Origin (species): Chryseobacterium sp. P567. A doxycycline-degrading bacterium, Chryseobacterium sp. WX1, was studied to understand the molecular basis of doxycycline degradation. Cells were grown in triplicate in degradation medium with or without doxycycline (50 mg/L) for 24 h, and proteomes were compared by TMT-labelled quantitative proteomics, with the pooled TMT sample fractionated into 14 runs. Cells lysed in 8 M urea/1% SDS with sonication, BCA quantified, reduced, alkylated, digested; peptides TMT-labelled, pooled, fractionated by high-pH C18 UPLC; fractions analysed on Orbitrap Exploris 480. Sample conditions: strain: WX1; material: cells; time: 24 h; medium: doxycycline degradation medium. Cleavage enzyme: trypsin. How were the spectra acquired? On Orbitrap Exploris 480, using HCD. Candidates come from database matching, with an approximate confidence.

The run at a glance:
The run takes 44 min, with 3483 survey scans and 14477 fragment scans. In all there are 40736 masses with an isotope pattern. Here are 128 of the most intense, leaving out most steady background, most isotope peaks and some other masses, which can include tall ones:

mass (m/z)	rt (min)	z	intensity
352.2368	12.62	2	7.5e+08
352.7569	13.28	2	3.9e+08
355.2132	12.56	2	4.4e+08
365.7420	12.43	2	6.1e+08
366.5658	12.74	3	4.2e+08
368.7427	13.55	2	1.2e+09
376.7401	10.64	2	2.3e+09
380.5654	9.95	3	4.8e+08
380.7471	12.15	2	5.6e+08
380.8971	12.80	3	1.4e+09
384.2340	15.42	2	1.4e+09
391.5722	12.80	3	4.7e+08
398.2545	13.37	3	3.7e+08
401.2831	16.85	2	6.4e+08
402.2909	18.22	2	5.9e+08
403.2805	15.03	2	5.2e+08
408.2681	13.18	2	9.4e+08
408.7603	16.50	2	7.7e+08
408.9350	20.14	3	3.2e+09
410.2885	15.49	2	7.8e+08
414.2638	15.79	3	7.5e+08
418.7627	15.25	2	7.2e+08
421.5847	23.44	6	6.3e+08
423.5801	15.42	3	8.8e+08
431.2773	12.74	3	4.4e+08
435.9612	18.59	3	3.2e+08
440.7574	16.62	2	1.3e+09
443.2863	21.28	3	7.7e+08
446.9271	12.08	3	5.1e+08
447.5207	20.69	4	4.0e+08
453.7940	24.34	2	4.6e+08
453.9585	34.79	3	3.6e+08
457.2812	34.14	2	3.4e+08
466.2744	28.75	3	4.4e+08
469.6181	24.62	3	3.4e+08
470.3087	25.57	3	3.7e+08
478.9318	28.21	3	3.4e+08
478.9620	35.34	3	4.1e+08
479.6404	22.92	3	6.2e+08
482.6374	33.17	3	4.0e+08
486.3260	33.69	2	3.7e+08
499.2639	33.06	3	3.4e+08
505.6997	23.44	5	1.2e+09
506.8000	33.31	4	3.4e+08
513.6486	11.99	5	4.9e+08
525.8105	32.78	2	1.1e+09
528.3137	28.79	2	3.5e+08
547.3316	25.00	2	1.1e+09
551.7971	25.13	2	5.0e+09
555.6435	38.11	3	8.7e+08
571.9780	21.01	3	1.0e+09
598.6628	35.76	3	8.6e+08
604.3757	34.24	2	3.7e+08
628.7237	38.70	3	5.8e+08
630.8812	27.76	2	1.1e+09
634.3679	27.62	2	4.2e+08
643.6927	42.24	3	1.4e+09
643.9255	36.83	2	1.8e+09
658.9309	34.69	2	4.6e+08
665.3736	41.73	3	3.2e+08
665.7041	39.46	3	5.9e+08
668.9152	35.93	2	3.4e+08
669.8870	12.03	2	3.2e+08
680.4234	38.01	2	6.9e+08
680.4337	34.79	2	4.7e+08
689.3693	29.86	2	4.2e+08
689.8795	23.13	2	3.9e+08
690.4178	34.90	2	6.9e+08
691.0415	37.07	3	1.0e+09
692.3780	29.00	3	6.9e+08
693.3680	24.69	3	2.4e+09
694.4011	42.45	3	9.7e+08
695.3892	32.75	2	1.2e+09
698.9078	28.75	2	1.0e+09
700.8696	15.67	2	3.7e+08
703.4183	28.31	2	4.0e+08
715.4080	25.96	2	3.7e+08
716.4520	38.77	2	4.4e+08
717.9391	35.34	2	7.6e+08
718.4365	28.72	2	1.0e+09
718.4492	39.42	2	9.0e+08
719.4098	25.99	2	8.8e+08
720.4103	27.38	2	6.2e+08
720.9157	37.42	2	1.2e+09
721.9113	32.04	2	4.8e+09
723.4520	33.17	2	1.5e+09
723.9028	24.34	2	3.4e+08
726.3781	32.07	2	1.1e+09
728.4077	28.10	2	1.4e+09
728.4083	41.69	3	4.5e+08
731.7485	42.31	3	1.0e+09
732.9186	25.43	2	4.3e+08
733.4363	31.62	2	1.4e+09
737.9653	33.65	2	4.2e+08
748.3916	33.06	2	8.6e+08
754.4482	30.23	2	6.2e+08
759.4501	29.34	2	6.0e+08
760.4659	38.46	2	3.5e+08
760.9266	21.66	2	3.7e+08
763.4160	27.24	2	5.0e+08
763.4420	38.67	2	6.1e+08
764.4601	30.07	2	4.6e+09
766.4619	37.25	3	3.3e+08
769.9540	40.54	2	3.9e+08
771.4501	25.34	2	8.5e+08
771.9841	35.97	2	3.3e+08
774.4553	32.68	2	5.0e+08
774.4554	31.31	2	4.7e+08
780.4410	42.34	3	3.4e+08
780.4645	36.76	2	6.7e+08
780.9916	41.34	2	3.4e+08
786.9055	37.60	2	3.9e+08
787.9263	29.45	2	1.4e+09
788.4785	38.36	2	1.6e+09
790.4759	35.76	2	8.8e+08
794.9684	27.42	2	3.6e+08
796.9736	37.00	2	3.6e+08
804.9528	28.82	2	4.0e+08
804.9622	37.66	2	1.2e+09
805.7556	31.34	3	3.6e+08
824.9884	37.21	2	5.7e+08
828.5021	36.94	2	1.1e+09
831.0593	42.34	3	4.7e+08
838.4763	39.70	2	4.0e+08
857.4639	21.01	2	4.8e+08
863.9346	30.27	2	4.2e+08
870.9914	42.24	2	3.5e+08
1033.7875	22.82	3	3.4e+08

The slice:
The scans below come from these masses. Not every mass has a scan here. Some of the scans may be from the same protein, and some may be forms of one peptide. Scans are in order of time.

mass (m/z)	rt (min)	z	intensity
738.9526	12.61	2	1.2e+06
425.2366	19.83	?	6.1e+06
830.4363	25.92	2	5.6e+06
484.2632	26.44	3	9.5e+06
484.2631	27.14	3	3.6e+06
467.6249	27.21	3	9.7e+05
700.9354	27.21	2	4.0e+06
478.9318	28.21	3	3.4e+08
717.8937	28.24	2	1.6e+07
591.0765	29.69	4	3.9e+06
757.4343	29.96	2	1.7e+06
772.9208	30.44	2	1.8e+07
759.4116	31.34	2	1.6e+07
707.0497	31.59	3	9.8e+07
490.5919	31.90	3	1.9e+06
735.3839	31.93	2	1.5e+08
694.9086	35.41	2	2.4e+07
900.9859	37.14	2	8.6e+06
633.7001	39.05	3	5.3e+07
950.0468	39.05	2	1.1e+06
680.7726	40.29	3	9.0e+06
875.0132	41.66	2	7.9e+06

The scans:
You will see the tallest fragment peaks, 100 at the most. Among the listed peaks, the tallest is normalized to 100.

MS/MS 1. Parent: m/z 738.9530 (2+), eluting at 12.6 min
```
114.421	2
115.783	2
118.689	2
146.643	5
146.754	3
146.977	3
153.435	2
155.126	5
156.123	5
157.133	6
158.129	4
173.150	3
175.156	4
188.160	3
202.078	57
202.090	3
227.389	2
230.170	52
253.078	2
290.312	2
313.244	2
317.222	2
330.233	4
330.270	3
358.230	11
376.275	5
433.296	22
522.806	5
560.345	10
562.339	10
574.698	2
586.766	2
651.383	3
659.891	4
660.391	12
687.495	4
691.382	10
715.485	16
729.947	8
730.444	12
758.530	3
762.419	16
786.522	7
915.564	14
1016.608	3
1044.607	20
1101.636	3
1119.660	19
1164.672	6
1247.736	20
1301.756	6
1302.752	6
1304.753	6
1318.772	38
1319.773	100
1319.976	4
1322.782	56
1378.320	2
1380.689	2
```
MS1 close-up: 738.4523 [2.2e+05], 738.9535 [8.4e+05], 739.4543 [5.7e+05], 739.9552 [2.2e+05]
Labelled peaks: y1 (376.275), y2 (433.296), y3 (562.339), y4 (691.382), y5 (762.419), y6^2 (560.345), b1 (358.230), b2 (715.485), b3 (786.522), b4 (915.564), b5 (1044.607), b5^2 (522.806), b6 (1101.636), a1 (330.233), a2 (687.495), a3 (758.530), a5 (1016.608), precursor-H2O^2 (729.947), precursor-NH3^2 (730.444), intact tag (230.170)
Proposed peptide: [TMT6plex]-QK[TMT6plex]AEEGK[TMT6plex]
ID confidence: 0.99

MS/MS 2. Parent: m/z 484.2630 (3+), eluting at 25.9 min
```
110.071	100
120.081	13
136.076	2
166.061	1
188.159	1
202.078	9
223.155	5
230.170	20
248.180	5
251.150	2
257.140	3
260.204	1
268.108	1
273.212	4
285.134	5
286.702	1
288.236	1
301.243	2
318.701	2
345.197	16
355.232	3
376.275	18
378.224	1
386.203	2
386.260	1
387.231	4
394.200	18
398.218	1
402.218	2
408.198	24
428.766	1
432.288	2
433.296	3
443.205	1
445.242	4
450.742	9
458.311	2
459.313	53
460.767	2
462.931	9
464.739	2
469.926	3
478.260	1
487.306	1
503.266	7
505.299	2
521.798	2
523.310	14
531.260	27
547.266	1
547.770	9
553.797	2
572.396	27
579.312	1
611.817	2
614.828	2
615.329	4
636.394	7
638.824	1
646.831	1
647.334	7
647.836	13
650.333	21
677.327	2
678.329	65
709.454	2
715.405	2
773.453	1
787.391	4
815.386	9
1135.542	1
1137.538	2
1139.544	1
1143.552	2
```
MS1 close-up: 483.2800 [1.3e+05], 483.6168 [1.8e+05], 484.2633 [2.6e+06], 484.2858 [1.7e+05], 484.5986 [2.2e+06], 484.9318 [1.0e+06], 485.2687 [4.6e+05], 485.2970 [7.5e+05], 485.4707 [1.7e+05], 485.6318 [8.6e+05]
Labelled peaks: y1 (376.275), y2 (523.310), y3 (636.394), y3^2 (318.701), y4 (773.453), y4^2 (387.231), y5^2 (460.767), y7^2 (553.797), b1 (345.197), b2 (402.218), b3 (531.260), b4 (678.329), b5 (815.386), b5^2 (408.198), b6^2 (464.739), y2-CH4SO (459.313), y2-H2O (505.299), y3-CH4SO (572.396), y3-CH4SO^2 (286.702), y4-CH4SO (709.454), y4-CH4SO^2 (355.232), y5-CH4SO^2 (428.766), y7-CH4SO^2 (521.798), a3 (503.266), a4 (650.333), a5 (787.391), precursor-CH4SO^3 (462.931), precursor-H2O^3 (478.260), int. HI-CO (223.155), int. HI (251.150), int. FH-CO (257.140), int. FH (285.134), int. FHI (398.218), H immonium (110.071), F immonium (120.081), intact tag (230.170)
Proposed peptide: [TMT6plex]-N[Deamidated]GEFHIM[Oxidation]K[TMT6plex]
ID confidence: 0.99

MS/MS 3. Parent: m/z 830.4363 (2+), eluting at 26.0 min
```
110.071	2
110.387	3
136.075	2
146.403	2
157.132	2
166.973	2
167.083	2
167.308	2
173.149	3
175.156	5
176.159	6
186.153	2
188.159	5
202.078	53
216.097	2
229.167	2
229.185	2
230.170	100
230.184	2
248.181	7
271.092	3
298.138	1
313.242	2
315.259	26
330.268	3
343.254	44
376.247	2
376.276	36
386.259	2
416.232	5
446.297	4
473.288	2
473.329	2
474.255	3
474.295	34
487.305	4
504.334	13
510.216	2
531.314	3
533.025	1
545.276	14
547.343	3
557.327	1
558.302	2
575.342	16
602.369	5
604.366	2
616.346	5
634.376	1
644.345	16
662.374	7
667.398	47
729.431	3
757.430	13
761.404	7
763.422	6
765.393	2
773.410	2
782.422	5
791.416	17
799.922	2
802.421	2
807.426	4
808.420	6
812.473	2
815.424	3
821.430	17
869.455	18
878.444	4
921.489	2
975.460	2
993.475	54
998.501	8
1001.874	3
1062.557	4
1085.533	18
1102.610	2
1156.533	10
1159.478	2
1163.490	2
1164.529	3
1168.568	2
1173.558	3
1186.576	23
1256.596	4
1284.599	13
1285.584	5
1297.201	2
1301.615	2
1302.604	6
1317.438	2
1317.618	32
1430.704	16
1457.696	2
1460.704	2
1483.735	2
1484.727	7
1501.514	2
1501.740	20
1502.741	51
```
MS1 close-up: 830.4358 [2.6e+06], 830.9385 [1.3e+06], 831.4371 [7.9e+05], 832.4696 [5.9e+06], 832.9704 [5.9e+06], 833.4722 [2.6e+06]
Labelled peaks: y1 (376.276), y2 (504.334), y3 (667.398), y4 (782.422), y5 (869.455), y6 (998.501), y7 (1085.533), y8 (1186.576), y9 (1317.618), b1 (343.254), b2 (474.295), b3 (575.342), b4 (662.374), b5 (791.416), b6 (878.444), b7 (993.475), b8 (1156.533), b9 (1284.599), y2-NH3 (487.305), y4-NH3 (765.393), y8-H2O (1168.568), b3-H2O (557.327), b5-H2O (773.410), b7-H2O (975.460), a1 (315.259), a2 (446.297), a3 (547.343), a4 (634.376), a5 (763.422), a9 (1256.596), precursor-H2O^2 (821.430), Y immonium (136.075), intact tag (230.170)
Proposed peptide: [TMT6plex]-LMTSESDYQK[TMT6plex]
ID confidence: 0.99

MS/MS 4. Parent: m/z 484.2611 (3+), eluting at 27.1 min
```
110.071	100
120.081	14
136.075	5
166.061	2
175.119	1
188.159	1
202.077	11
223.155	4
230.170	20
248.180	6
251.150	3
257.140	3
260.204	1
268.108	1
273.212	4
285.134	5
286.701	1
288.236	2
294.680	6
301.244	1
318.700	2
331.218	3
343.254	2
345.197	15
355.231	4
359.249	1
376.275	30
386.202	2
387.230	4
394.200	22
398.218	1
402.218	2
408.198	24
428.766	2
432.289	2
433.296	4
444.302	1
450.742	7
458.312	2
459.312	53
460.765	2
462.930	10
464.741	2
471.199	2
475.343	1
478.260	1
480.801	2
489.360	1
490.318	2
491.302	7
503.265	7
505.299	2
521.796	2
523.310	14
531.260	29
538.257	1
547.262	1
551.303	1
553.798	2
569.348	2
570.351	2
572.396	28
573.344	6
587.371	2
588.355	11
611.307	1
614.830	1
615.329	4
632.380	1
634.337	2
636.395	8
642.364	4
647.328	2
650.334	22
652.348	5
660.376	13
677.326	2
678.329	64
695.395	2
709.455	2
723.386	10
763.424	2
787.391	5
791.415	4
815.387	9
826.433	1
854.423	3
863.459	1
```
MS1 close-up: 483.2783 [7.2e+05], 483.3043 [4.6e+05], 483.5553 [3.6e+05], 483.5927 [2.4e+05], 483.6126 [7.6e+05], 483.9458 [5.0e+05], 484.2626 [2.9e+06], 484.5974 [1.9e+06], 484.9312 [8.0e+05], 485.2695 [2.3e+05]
The same precursor as scan 2. Shared peaks include that scan's b6^2, y1, y2, y3, y3^2, y4^2, y5^2 and y7^2.
Labelled peaks: y1 (376.275), y2 (523.310), y3 (636.395), y3^2 (318.700), y4^2 (387.230), y5^2 (460.765), y7^2 (553.798), b1 (345.197), b2 (402.218), b3 (531.260), b4 (678.329), b5 (815.387), b5^2 (408.198), b6^2 (464.741), b7^2 (538.257), y1-NH3 (359.249), y2-CH4SO (459.312), y2-H2O (505.299), y3-CH4SO (572.396), y3-CH4SO^2 (286.701), y4-CH4SO (709.455), y4-CH4SO^2 (355.231), y5-CH4SO^2 (428.766), y7-CH4SO^2 (521.796), a3 (503.265), a4 (650.334), a5 (787.391), precursor-CH4SO^3 (462.930), precursor-H2O^3 (478.260), int. HI-CO (223.155), int. HI (251.150), int. FH-CO (257.140), int. FH (285.134), int. FHI (398.218), int. GEFH (471.199), H immonium (110.071), F immonium (120.081), intact tag (230.170)
Proposed peptide: [TMT6plex]-N[Deamidated]GEFHIM[Oxidation]K[TMT6plex]
ID confidence: 0.98

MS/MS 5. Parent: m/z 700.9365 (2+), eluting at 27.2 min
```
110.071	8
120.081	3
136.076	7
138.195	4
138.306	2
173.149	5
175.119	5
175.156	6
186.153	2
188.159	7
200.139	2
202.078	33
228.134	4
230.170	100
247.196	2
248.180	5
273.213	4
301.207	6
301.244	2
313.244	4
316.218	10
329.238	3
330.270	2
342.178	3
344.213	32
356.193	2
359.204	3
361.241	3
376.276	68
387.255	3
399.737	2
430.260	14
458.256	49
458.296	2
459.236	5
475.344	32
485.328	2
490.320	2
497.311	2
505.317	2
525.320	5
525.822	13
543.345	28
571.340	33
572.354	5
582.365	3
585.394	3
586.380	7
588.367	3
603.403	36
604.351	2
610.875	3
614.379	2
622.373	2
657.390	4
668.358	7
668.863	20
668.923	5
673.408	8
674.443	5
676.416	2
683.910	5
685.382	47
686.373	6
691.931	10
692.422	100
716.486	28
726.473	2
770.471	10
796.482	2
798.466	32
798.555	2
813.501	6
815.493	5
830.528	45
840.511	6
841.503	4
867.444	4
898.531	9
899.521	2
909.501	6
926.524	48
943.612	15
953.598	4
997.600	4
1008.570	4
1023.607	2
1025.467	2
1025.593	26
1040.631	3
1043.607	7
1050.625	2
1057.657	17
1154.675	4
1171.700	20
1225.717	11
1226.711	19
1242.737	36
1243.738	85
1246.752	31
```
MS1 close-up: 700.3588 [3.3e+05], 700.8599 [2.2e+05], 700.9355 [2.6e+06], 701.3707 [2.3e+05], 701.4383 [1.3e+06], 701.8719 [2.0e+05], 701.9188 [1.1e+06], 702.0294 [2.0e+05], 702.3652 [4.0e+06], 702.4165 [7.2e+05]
Labelled peaks: y1 (376.276), y2 (475.344), y3 (603.403), y4 (716.486), y5 (830.528), y6 (943.612), y7 (1057.657), b1 (344.213), b2 (458.256), b3 (571.340), b4 (685.382), b5 (798.466), b6 (926.524), b7 (1025.593), y3-H2O (585.394), y3-NH3 (586.380), y5-NH3 (813.501), y7-NH3 (1040.631), b4-NH3 (668.358), b6-NH3 (909.501), b7-NH3 (1008.570), a1 (316.218), a2 (430.260), a3 (543.345), a4 (657.390), a5 (770.471), a6 (898.531), a7 (997.600), precursor-H2O^2 (691.931), precursor-NH3^2 (692.422), int. NI-CO (200.139), int. NI (228.134), int. NIN (342.178), int. NLQ (356.193), intact tag (230.170)
Proposed peptide: [TMT6plex]-NNINLQVK[TMT6plex]
ID confidence: 0.99

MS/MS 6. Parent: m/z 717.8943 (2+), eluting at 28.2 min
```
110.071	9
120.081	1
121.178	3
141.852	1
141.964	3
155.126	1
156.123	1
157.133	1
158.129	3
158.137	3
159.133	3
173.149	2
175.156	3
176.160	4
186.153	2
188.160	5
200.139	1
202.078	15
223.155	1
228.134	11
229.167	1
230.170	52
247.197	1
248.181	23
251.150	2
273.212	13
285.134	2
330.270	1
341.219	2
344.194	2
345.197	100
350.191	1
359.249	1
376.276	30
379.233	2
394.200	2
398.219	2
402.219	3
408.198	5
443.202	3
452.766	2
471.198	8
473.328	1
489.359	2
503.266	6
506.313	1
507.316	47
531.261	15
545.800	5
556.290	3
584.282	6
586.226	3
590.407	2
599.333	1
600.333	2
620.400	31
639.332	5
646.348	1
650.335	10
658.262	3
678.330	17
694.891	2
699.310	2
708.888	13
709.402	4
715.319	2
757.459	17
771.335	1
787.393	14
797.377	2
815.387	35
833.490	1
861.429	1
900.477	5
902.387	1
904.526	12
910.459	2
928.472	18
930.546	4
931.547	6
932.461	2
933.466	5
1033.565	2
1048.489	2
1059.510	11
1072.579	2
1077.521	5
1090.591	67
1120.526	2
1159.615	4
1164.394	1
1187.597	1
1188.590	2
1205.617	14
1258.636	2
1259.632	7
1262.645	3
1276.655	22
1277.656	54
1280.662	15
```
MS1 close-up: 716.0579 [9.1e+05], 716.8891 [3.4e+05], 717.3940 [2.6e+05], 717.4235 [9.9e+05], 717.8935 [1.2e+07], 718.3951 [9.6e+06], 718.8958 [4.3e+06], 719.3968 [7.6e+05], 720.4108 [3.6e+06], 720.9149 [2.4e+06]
Relative to scan 4, the neutral mass is about 15.99 Da lighter. Recurring here: scan 4's b1, b2, b3, b4, b5, b5^2 and y1. Shifted by that mass, divided by the ion's charge: that scan's y2 to 507.316, y3 to 620.400, y4^2 to 379.233, y5^2 to 452.766, y7^2 to 545.800.
Labelled peaks: y1 (376.276), y2 (507.316), y3 (620.400), y4 (757.459), y4^2 (379.233), y5 (904.526), y5^2 (452.766), y6 (1033.565), y7 (1090.591), y7^2 (545.800), b1 (345.197), b2 (402.219), b3 (531.261), b4 (678.330), b5 (815.387), b5^2 (408.198), b6 (928.472), b7 (1059.510), y1-NH3 (359.249), y7-H2O (1072.579), b5-H2O (797.377), b6-H2O (910.459), a3 (503.266), a4 (650.335), a5 (787.393), a6 (900.477), precursor-H2O^2 (708.888), int. HI-CO (223.155), int. HI (251.150), int. FH (285.134), int. FHI (398.219), int. GEFH (471.198), H immonium (110.071), F immonium (120.081), intact tag (230.170)
Proposed peptide: [TMT6plex]-N[Deamidated]GEFHIMK[TMT6plex]
ID confidence: 0.99

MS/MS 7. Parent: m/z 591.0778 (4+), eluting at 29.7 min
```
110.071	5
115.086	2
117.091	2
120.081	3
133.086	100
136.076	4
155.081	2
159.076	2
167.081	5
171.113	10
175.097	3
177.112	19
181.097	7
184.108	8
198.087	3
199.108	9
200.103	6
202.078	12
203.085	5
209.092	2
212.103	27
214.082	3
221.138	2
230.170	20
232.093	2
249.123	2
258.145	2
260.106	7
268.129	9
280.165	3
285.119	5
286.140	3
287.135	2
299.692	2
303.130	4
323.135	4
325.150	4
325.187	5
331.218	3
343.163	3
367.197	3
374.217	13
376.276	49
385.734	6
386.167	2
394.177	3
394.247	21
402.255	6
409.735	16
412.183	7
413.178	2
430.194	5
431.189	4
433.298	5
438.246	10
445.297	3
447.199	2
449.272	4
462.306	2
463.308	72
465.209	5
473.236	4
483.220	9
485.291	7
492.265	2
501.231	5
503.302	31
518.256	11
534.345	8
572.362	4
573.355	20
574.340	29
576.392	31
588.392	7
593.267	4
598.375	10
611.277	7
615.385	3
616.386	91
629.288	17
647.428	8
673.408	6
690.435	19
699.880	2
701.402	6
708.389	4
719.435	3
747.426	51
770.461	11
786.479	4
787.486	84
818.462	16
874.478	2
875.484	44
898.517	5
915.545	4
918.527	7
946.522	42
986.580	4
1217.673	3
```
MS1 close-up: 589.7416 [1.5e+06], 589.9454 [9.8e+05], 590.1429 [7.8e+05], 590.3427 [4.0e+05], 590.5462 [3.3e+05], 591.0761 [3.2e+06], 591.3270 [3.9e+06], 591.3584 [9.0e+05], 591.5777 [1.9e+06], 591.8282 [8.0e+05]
Labelled peaks: y1 (376.276), y2 (463.308), y3 (576.392), y4 (690.435), y5 (787.486), y5^2 (394.247), y6 (915.545), y7 (986.580), y10 (1217.673), y12^2 (708.389), b1 (331.218), b2 (402.255), b3 (503.302), b4 (616.386), b5 (747.426), b6 (818.462), b7 (875.484), b8 (946.522), y2-H2O (445.297), y4-NH3 (673.408), y5-NH3 (770.461), y5-NH3^2 (385.734), y6-NH3 (898.517), y6-H2O^2 (449.272), y12-NH3^2 (699.880), b3-H2O (485.291), b4-H2O (598.375), a4 (588.392), a5 (719.435), a8 (918.527), int. SA (159.076), int. PT-CO (171.113), int. PT-H2O (181.097), int. PN-CO (184.108), int. PT (199.108), int. AQ (200.103), int. MA (203.085), int. PN (212.103), int. SGS-H2O (214.082), int. SGS (232.093), int. MAG (260.106), int. PTS-H2O (268.129), int. PTS (286.140), int. SAQ (287.135), int. SGSA (303.130), int. PNL (325.187), int. PTSG (343.163), int. PTSGS (430.194), int. PTSGSA (501.231), intact tag (230.170)
Proposed peptide: [TMT6plex]-TATIMAGAPTSGSAQPNLSK[TMT6plex]
ID confidence: 0.99

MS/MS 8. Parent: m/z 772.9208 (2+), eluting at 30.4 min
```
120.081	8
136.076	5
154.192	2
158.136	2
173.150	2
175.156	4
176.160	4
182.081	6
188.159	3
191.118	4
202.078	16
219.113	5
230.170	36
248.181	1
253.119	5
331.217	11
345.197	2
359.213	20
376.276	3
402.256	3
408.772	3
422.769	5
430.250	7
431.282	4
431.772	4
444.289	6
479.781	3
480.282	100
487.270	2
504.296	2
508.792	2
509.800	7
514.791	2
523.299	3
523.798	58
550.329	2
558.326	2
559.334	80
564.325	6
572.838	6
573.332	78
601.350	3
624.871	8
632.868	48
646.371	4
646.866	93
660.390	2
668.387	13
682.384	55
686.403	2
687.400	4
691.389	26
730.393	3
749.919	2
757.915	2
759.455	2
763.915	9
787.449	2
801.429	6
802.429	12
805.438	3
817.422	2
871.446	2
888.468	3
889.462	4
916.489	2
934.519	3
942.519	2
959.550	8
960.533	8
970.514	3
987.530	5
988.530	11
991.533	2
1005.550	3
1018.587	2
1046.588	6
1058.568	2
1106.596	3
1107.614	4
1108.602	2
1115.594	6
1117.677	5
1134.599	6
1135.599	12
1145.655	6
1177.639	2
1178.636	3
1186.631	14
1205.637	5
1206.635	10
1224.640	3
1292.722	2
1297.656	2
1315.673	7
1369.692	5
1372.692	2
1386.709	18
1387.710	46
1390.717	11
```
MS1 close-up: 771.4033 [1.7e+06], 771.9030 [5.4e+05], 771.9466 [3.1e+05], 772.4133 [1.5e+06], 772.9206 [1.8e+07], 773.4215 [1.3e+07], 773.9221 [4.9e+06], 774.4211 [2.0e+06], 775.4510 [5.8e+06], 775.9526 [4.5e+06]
Labelled peaks: y1 (182.081), y2 (253.119), y7 (1058.568), y8 (1115.594), y9 (1186.631), b1 (359.213), b2 (430.250), b3 (487.270), b5 (959.550), b5^2 (480.282), b6 (1046.588), b6^2 (523.798), b7 (1145.655), b7^2 (573.332), b8 (1292.722), b8^2 (646.866), b9^2 (682.384), b6-H2O^2 (514.791), b7-H2O^2 (564.325), a1 (331.217), a2 (402.256), a6 (1018.587), precursor-H2O^2 (763.915), int. FA-CO (191.118), int. FA (219.113), int. AGK[TMT6plex]D (601.350), F immonium (120.081), Y immonium (136.076), intact tag (230.170)
Proposed peptide: [TMT6plex]-EAGK[TMT6plex]DSVFAY
ID confidence: 0.99

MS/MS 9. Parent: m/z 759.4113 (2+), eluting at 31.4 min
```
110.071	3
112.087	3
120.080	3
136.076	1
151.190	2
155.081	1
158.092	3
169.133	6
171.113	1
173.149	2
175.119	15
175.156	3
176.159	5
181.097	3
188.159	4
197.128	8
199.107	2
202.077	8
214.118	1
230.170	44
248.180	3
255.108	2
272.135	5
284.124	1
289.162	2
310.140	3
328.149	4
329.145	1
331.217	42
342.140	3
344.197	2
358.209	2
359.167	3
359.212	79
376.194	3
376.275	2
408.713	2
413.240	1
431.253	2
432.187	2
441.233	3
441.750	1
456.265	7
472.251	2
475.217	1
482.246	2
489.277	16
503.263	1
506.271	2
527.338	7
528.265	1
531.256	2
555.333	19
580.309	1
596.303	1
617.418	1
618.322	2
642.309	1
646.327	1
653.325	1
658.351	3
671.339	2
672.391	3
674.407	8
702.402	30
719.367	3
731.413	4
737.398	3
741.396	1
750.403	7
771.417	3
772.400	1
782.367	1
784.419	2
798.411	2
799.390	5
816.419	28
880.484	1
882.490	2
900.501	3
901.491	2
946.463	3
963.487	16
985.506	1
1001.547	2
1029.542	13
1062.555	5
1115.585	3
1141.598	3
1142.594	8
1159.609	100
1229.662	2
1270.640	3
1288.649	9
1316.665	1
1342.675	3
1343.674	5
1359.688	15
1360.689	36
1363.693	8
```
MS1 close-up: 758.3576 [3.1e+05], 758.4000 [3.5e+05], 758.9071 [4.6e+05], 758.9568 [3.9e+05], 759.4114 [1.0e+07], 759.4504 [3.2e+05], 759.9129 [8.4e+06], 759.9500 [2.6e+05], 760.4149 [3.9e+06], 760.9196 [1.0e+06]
Labelled peaks: y1 (175.119), y2 (289.162), y3 (376.194), y4 (489.277), y5 (618.322), y6 (719.367), y7 (816.419), y7^2 (408.713), y8 (963.487), y8^2 (482.246), y9 (1062.555), y10 (1159.609), y10^2 (580.309), b1 (359.212), b2 (456.265), b3 (555.333), b4 (702.402), b6 (900.501), b7 (1029.542), b9 (1229.662), y1-NH3 (158.092), y2-NH3 (272.135), y3-NH3 (359.167), y4-NH3 (472.251), y7-H2O (798.411), y7-NH3 (799.390), y8-NH3 (946.463), y10-H2O (1141.598), b6-H2O (882.490), a1 (331.217), a3 (527.338), a4 (674.407), a7 (1001.547), precursor-H2O^2 (750.403), int. PV-CO (169.133), int. PT-CO (171.113), int. PT-H2O (181.097), int. PV (197.128), int. PT (199.107), int. PTE-H2O (310.140), int. PTE (328.149), int. PVF (344.197), int. PTEL (441.233), int. FPTE (475.217), int. PTELS (528.265), int. PTELSN (642.309), int. PVFPTE (671.339), R-NH3 immonium (112.087), F immonium (120.080), intact tag (230.170)
Proposed peptide: [TMT6plex]-EPVFPTELSNR
ID confidence: 0.99

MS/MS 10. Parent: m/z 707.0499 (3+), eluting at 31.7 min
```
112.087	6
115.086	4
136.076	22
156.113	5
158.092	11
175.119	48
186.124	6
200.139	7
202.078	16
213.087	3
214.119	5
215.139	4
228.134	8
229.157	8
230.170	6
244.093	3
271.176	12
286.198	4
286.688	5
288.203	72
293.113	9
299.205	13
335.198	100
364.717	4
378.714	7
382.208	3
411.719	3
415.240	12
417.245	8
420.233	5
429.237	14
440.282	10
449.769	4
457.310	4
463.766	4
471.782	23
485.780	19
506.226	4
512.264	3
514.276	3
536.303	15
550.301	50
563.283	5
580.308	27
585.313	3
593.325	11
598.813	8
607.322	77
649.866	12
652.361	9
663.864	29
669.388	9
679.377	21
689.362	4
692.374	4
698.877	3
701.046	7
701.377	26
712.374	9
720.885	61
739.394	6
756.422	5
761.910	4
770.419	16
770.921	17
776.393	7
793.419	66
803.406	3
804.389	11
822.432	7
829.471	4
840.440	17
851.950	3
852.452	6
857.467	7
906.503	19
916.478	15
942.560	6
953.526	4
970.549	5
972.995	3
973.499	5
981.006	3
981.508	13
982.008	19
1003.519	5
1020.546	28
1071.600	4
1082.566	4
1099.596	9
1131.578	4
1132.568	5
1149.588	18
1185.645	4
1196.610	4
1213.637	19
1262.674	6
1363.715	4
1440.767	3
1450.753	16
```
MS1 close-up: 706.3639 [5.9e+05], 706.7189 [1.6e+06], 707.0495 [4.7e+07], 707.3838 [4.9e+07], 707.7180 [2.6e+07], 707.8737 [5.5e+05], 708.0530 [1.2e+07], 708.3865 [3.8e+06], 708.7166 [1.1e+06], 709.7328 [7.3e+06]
Labelled peaks: nothing assigned
Proposed peptide: no peptide assigned

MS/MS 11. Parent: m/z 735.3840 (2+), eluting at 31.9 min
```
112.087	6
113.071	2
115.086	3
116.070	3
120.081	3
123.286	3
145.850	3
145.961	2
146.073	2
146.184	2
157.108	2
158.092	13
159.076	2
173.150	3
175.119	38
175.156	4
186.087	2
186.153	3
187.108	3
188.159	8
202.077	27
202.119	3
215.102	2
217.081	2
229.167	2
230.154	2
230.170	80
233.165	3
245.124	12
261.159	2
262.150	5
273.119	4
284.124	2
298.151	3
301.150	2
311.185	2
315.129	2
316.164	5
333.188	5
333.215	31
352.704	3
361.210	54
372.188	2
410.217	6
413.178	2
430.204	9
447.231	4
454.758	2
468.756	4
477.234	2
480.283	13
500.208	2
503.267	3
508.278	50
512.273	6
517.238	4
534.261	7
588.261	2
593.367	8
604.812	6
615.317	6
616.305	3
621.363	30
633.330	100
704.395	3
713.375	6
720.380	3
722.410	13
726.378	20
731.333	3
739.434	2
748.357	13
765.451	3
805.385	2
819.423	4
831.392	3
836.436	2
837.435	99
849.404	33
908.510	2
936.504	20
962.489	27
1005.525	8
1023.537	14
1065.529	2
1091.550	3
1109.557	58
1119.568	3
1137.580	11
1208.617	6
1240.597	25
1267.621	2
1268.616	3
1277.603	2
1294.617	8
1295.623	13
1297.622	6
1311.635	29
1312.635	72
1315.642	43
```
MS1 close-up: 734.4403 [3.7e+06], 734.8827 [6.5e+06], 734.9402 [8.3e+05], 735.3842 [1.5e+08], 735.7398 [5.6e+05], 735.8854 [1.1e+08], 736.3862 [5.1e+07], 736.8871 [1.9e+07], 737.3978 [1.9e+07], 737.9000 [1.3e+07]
Labelled peaks: y1 (175.119), y2 (262.150), y3 (333.188), y4 (447.231), y5 (534.261), y6 (633.330), y7 (748.357), y8 (849.404), y9 (962.489), y10 (1109.557), b1 (361.210), b2 (508.278), b3 (621.363), b4 (722.410), b5 (837.435), b6 (936.504), b7 (1023.537), b8 (1137.580), b9 (1208.617), y1-H2O (157.108), y1-NH3 (158.092), y2-NH3 (245.124), y3-NH3 (316.164), y4-NH3 (430.204), y5-NH3 (517.238), y6-H2O (615.317), y6-NH3 (616.305), y7-NH3 (731.333), y8-H2O (831.392), y10-H2O (1091.550), b4-H2O (704.395), b5-H2O (819.423), b7-H2O (1005.525), b8-H2O (1119.568), a1 (333.215), a2 (480.283), a3 (593.367), a6 (908.510), precursor-H2O^2 (726.378), int. AS (159.076), int. NA (186.087), int. VS (187.108), int. DV (215.102), int. TD (217.081), int. FI-CO (233.165), int. FI (261.159), int. SNA (273.119), int. VSN (301.150), int. VSNA (372.188), int. FITD (477.234), R-NH3 immonium (112.087), F immonium (120.081), intact tag (230.170)
Proposed peptide: [TMT6plex]-MFITDVSNASR
ID confidence: 0.99

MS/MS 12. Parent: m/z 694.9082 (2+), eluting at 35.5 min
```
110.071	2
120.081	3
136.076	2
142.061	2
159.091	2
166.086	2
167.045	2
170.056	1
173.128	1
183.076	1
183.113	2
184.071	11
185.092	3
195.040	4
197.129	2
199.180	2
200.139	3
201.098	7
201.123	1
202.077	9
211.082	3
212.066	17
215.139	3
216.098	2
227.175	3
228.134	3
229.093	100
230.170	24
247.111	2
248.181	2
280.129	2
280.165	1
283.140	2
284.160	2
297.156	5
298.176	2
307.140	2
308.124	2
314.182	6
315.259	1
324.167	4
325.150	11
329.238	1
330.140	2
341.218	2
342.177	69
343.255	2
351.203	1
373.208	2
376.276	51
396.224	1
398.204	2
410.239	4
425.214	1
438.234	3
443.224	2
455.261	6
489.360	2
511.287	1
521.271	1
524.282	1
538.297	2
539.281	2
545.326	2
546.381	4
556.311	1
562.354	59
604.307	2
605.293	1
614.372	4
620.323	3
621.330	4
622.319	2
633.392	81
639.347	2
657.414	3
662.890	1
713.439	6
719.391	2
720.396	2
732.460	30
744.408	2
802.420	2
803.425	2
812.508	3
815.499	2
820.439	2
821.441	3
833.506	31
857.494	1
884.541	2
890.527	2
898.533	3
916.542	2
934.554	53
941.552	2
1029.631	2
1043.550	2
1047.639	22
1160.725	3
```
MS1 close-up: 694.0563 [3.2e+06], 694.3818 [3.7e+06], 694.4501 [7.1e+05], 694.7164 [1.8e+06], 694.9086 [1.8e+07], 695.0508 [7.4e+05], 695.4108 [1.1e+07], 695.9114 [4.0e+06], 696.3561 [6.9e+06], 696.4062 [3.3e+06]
Labelled peaks: y1 (376.276), y2 (562.354), y3 (633.392), y4 (732.460), y5 (833.506), y6 (934.554), y7 (1047.639), y8 (1160.725), b2 (229.093), b3 (342.177), b4 (455.261), b5 (556.311), y2-NH3 (545.326), y5-H2O (815.499), y6-H2O (916.542), y7-H2O (1029.631), b2-H2O (211.082), b2-NH3 (212.066), b3-H2O (324.167), b3-NH3 (325.150), b4-NH3 (438.234), b5-H2O (538.297), b5-NH3 (539.281), b6-H2O (639.347), a2 (201.098), a3 (314.182), int. TV-CO (173.128), int. TV-H2O (183.113), int. LT-H2O (197.129), int. LL-CO (199.180), int. NL-CO (200.139), int. TV (201.123), int. LT (215.139), int. LL (227.175), int. NL (228.134), int. NLL (341.218), int. TTVA (373.208), W immonium (159.091), intact tag (230.170)
Proposed peptide: NNLLTTVAWK[TMT6plex]
ID confidence: 0.99

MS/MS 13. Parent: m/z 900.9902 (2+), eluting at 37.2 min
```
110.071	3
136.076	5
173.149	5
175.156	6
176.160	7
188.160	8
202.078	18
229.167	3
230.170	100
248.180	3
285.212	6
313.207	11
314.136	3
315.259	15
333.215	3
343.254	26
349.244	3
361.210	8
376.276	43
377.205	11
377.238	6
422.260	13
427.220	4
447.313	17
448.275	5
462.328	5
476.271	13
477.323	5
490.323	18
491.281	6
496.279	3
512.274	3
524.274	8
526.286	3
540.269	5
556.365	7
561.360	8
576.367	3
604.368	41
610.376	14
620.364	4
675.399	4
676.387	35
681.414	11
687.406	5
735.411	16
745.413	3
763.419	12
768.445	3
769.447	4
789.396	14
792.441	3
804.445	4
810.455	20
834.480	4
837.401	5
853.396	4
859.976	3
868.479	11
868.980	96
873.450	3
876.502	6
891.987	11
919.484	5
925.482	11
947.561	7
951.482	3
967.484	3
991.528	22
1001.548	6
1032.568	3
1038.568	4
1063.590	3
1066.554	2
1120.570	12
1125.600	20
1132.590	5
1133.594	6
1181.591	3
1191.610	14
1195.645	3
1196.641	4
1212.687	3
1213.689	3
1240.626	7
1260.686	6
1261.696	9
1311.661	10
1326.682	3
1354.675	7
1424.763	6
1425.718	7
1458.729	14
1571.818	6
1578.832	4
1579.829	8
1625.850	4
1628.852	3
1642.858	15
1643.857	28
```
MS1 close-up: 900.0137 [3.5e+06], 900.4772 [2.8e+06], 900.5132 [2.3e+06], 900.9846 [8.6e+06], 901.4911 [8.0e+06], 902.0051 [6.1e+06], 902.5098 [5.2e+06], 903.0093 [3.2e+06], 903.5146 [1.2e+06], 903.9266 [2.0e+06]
Labelled peaks: y1 (376.276), y2 (447.313), y3 (610.376), y4 (681.414), y5 (810.455), y6 (925.482), y7 (1038.568), y8 (1125.600), y9 (1240.626), y10 (1311.661), y11 (1458.729), b1 (343.254), b2 (490.323), b3 (561.360), b4 (676.387), b5 (763.419), b6 (876.502), b7 (991.528), b8 (1120.570), b9 (1191.610), b10 (1354.675), b11 (1425.718), y5-H2O (792.441), b5-H2O (745.413), a1 (315.259), a2 (462.328), a10 (1326.682), precursor-H2O^2 (891.987), Y immonium (136.076), intact tag (230.170)
Proposed peptide: [TMT6plex]-LFAN[Deamidated]SIDEAYAK[TMT6plex]
ID confidence: 0.99

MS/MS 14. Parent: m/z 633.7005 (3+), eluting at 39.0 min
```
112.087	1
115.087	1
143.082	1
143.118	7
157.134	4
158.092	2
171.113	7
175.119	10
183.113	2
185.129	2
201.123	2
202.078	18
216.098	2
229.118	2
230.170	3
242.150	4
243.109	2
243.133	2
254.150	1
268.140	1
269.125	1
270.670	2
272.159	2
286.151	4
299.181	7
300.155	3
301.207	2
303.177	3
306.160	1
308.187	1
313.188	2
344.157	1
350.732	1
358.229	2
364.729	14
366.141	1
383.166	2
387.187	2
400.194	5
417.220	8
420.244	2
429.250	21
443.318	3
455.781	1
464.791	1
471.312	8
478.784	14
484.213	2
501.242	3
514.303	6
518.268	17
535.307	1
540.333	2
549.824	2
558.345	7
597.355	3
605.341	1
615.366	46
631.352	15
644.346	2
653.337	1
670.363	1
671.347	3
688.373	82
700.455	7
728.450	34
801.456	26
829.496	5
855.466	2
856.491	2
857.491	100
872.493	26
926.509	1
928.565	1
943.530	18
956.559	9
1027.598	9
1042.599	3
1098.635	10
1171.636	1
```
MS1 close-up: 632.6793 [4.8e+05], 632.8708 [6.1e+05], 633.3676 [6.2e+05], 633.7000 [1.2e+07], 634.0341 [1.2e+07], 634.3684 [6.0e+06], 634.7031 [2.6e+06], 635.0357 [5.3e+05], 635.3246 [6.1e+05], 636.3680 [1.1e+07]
Labelled peaks: y1 (175.119), y2 (303.177), y3 (417.220), y4 (518.268), y5 (631.352), y6 (688.373), y7 (801.456), y8 (872.493), y9 (943.530), y10 (1042.599), y11 (1171.636), b1 (301.207), b2 (358.229), b3 (471.312), b4 (558.345), b5 (615.366), b6 (728.450), b7 (857.491), b8 (956.559), b9 (1027.598), b10 (1098.635), y1-NH3 (158.092), y2-NH3 (286.151), y3-NH3 (400.194), y4-NH3 (501.242), y6-H2O (670.363), y6-NH3 (671.347), y8-NH3 (855.466), y9-NH3 (926.509), b4-H2O (540.333), b5-H2O (597.355), a3 (443.318), a6 (700.455), a7 (829.496), a8 (928.565), int. AA-CO (115.087), int. AA (143.082), int. GI-CO (143.118), int. AI-CO (157.134), int. GI (171.113), int. IS-H2O (183.113), int. AI (185.129), int. IS (201.123), int. TN (216.098), int. EV (229.118), int. VAA (242.150), int. NQ (243.109), int. LE (243.133), int. GIT-H2O (254.150), int. GIT (272.159), int. GLE (300.155), int. AAIG (313.188), int. TNQ (344.157), int. SGLE (387.187), R-NH3 immonium (112.087), intact tag (230.170)
Proposed peptide: [TMT6plex]-AGISGLEVAAIGITNQR
ID confidence: 0.99

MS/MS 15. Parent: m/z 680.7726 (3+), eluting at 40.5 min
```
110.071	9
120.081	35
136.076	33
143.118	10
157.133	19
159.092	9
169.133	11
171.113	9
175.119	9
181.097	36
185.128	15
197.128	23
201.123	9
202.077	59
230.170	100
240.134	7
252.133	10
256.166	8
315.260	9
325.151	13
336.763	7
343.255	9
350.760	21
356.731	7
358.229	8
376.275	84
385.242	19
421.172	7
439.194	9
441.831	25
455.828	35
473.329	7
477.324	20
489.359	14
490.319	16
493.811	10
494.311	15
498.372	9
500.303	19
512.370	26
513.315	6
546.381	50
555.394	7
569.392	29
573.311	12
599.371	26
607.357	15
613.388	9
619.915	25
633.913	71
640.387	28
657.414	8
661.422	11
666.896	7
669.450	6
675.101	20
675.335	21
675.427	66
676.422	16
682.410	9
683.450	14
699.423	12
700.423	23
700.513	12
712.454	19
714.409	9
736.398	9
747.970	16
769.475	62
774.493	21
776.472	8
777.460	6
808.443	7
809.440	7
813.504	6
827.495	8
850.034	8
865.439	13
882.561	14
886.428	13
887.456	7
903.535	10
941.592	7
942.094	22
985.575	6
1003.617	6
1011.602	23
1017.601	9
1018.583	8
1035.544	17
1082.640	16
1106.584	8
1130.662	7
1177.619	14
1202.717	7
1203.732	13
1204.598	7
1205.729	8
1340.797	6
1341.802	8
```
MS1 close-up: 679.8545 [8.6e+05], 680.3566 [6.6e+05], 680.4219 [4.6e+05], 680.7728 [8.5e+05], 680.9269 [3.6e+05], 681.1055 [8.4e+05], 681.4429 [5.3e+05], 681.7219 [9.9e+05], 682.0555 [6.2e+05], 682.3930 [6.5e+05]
Labelled peaks: nothing assigned
Proposed peptide: unknown

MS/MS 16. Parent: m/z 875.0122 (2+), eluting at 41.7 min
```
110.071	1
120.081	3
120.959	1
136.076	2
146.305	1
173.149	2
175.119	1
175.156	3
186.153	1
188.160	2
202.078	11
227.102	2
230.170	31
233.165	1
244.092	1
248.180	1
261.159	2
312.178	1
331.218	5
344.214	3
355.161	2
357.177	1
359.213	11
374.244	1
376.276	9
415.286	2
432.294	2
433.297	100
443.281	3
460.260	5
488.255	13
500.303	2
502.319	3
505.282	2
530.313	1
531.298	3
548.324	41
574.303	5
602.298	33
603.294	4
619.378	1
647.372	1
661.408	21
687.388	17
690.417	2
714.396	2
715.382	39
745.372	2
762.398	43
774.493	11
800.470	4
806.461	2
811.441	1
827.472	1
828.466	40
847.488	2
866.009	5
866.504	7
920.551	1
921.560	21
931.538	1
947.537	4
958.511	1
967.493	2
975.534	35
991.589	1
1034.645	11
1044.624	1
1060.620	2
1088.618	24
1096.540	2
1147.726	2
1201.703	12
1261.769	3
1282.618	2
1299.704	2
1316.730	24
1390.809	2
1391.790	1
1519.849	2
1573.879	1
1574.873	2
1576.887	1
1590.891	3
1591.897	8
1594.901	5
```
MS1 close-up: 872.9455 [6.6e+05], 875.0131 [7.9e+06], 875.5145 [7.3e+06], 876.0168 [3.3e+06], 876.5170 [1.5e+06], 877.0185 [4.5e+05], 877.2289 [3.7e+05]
Labelled peaks: y1 (376.276), y2 (433.297), y3 (548.324), y4 (661.408), y5 (774.493), y6 (921.560), y7 (1034.645), y8 (1147.726), y9 (1261.769), y10 (1390.809), b1 (359.213), b2 (488.255), b3 (602.298), b4 (715.382), b5 (828.466), b6 (975.534), b7 (1088.618), b8 (1201.703), b9 (1316.730), y2-H2O (415.286), y3-H2O (530.313), y3-NH3 (531.298), b5-NH3 (811.441), b6-NH3 (958.511), b9-NH3 (1299.704), a1 (331.218), a2 (460.260), a3 (574.303), a4 (687.388), a5 (800.470), a6 (947.537), a7 (1060.620), precursor-H2O^2 (866.009), precursor-NH3^2 (866.504), int. IF-CO (233.165), int. EN (244.092), int. IF (261.159), int. ENI (357.177), int. IIF (374.244), F immonium (120.081), intact tag (230.170)
Proposed peptide: [TMT6plex]-EENIIFILN[Deamidated]GK[TMT6plex]
ID confidence: 0.99

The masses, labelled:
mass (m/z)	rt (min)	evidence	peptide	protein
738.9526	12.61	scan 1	[TMT6plex]-QK[TMT6plex]AEEGK[TMT6plex]	glpK
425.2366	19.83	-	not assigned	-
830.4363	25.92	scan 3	[TMT6plex]-LMTSESDYQK[TMT6plex]	FUSC family protein (A0AAD0YUU9)
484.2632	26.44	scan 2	[TMT6plex]-N[Deamidated]GEFHIM[Oxidation]K[TMT6plex]	F0F1 ATP synthase subunit epsilon (A0A411DN04)
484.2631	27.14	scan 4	[TMT6plex]-N[Deamidated]GEFHIM[Oxidation]K[TMT6plex]	F0F1 ATP synthase subunit epsilon (A0A411DN04)
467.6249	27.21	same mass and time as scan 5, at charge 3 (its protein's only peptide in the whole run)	[TMT6plex]-NNINLQVK[TMT6plex]	ROK family protein (A0A411DRG3) (rests on one peptide)
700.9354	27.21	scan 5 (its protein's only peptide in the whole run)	[TMT6plex]-NNINLQVK[TMT6plex]	ROK family protein (A0A411DRG3) (rests on one peptide)
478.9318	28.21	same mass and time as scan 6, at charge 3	[TMT6plex]-N[Deamidated]GEFHIMK[TMT6plex]	F0F1 ATP synthase subunit epsilon (A0A411DN04)
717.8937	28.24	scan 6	[TMT6plex]-N[Deamidated]GEFHIMK[TMT6plex]	F0F1 ATP synthase subunit epsilon (A0A411DN04)
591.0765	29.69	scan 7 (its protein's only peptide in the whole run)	[TMT6plex]-TATIMAGAPTSGSAQPNLSK[TMT6plex]	Uncharacterized protein (A0AAD0YW11) (rests on one peptide)
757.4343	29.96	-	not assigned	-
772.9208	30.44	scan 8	[TMT6plex]-EAGK[TMT6plex]DSVFAY	F0F1 ATP synthase subunit epsilon (A0A411DN04)
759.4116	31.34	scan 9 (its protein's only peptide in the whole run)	[TMT6plex]-EPVFPTELSNR	Uncharacterized protein (A0A411DK37) (rests on one peptide)
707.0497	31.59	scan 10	not assigned	-
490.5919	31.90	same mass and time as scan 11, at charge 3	[TMT6plex]-MFITDVSNASR	glpK
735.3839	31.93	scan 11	[TMT6plex]-MFITDVSNASR	glpK
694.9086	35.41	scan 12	NNLLTTVAWK[TMT6plex]	glpK
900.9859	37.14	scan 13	[TMT6plex]-LFAN[Deamidated]SIDEAYAK[TMT6plex]	F0F1 ATP synthase subunit epsilon (A0A411DN04)
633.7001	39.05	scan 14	[TMT6plex]-AGISGLEVAAIGITNQR	glpK
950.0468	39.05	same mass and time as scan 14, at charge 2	[TMT6plex]-AGISGLEVAAIGITNQR	glpK
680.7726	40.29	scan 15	not assigned	-
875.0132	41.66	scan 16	[TMT6plex]-EENIIFILN[Deamidated]GK[TMT6plex]	DUF4252 domain-containing protein (A0A411DTZ6)

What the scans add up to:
- Scans 1, 11, 12 and 14: 4 peptides of Glycerol kinase (glpK, A0A411DNH5, Chryseobacterium indologenes). These scans cover residues 67-83, 153-159, 178-188 and 283-292 of its 498 residues.
- Scans 2, 4, 6, 8 and 13: 3 peptides of F0F1 ATP synthase subunit epsilon (EU348_11315, A0A411DN04, Chryseobacterium indologenes). These scans cover residues 26-33, 49-60 and 65-74 of its 93 residues.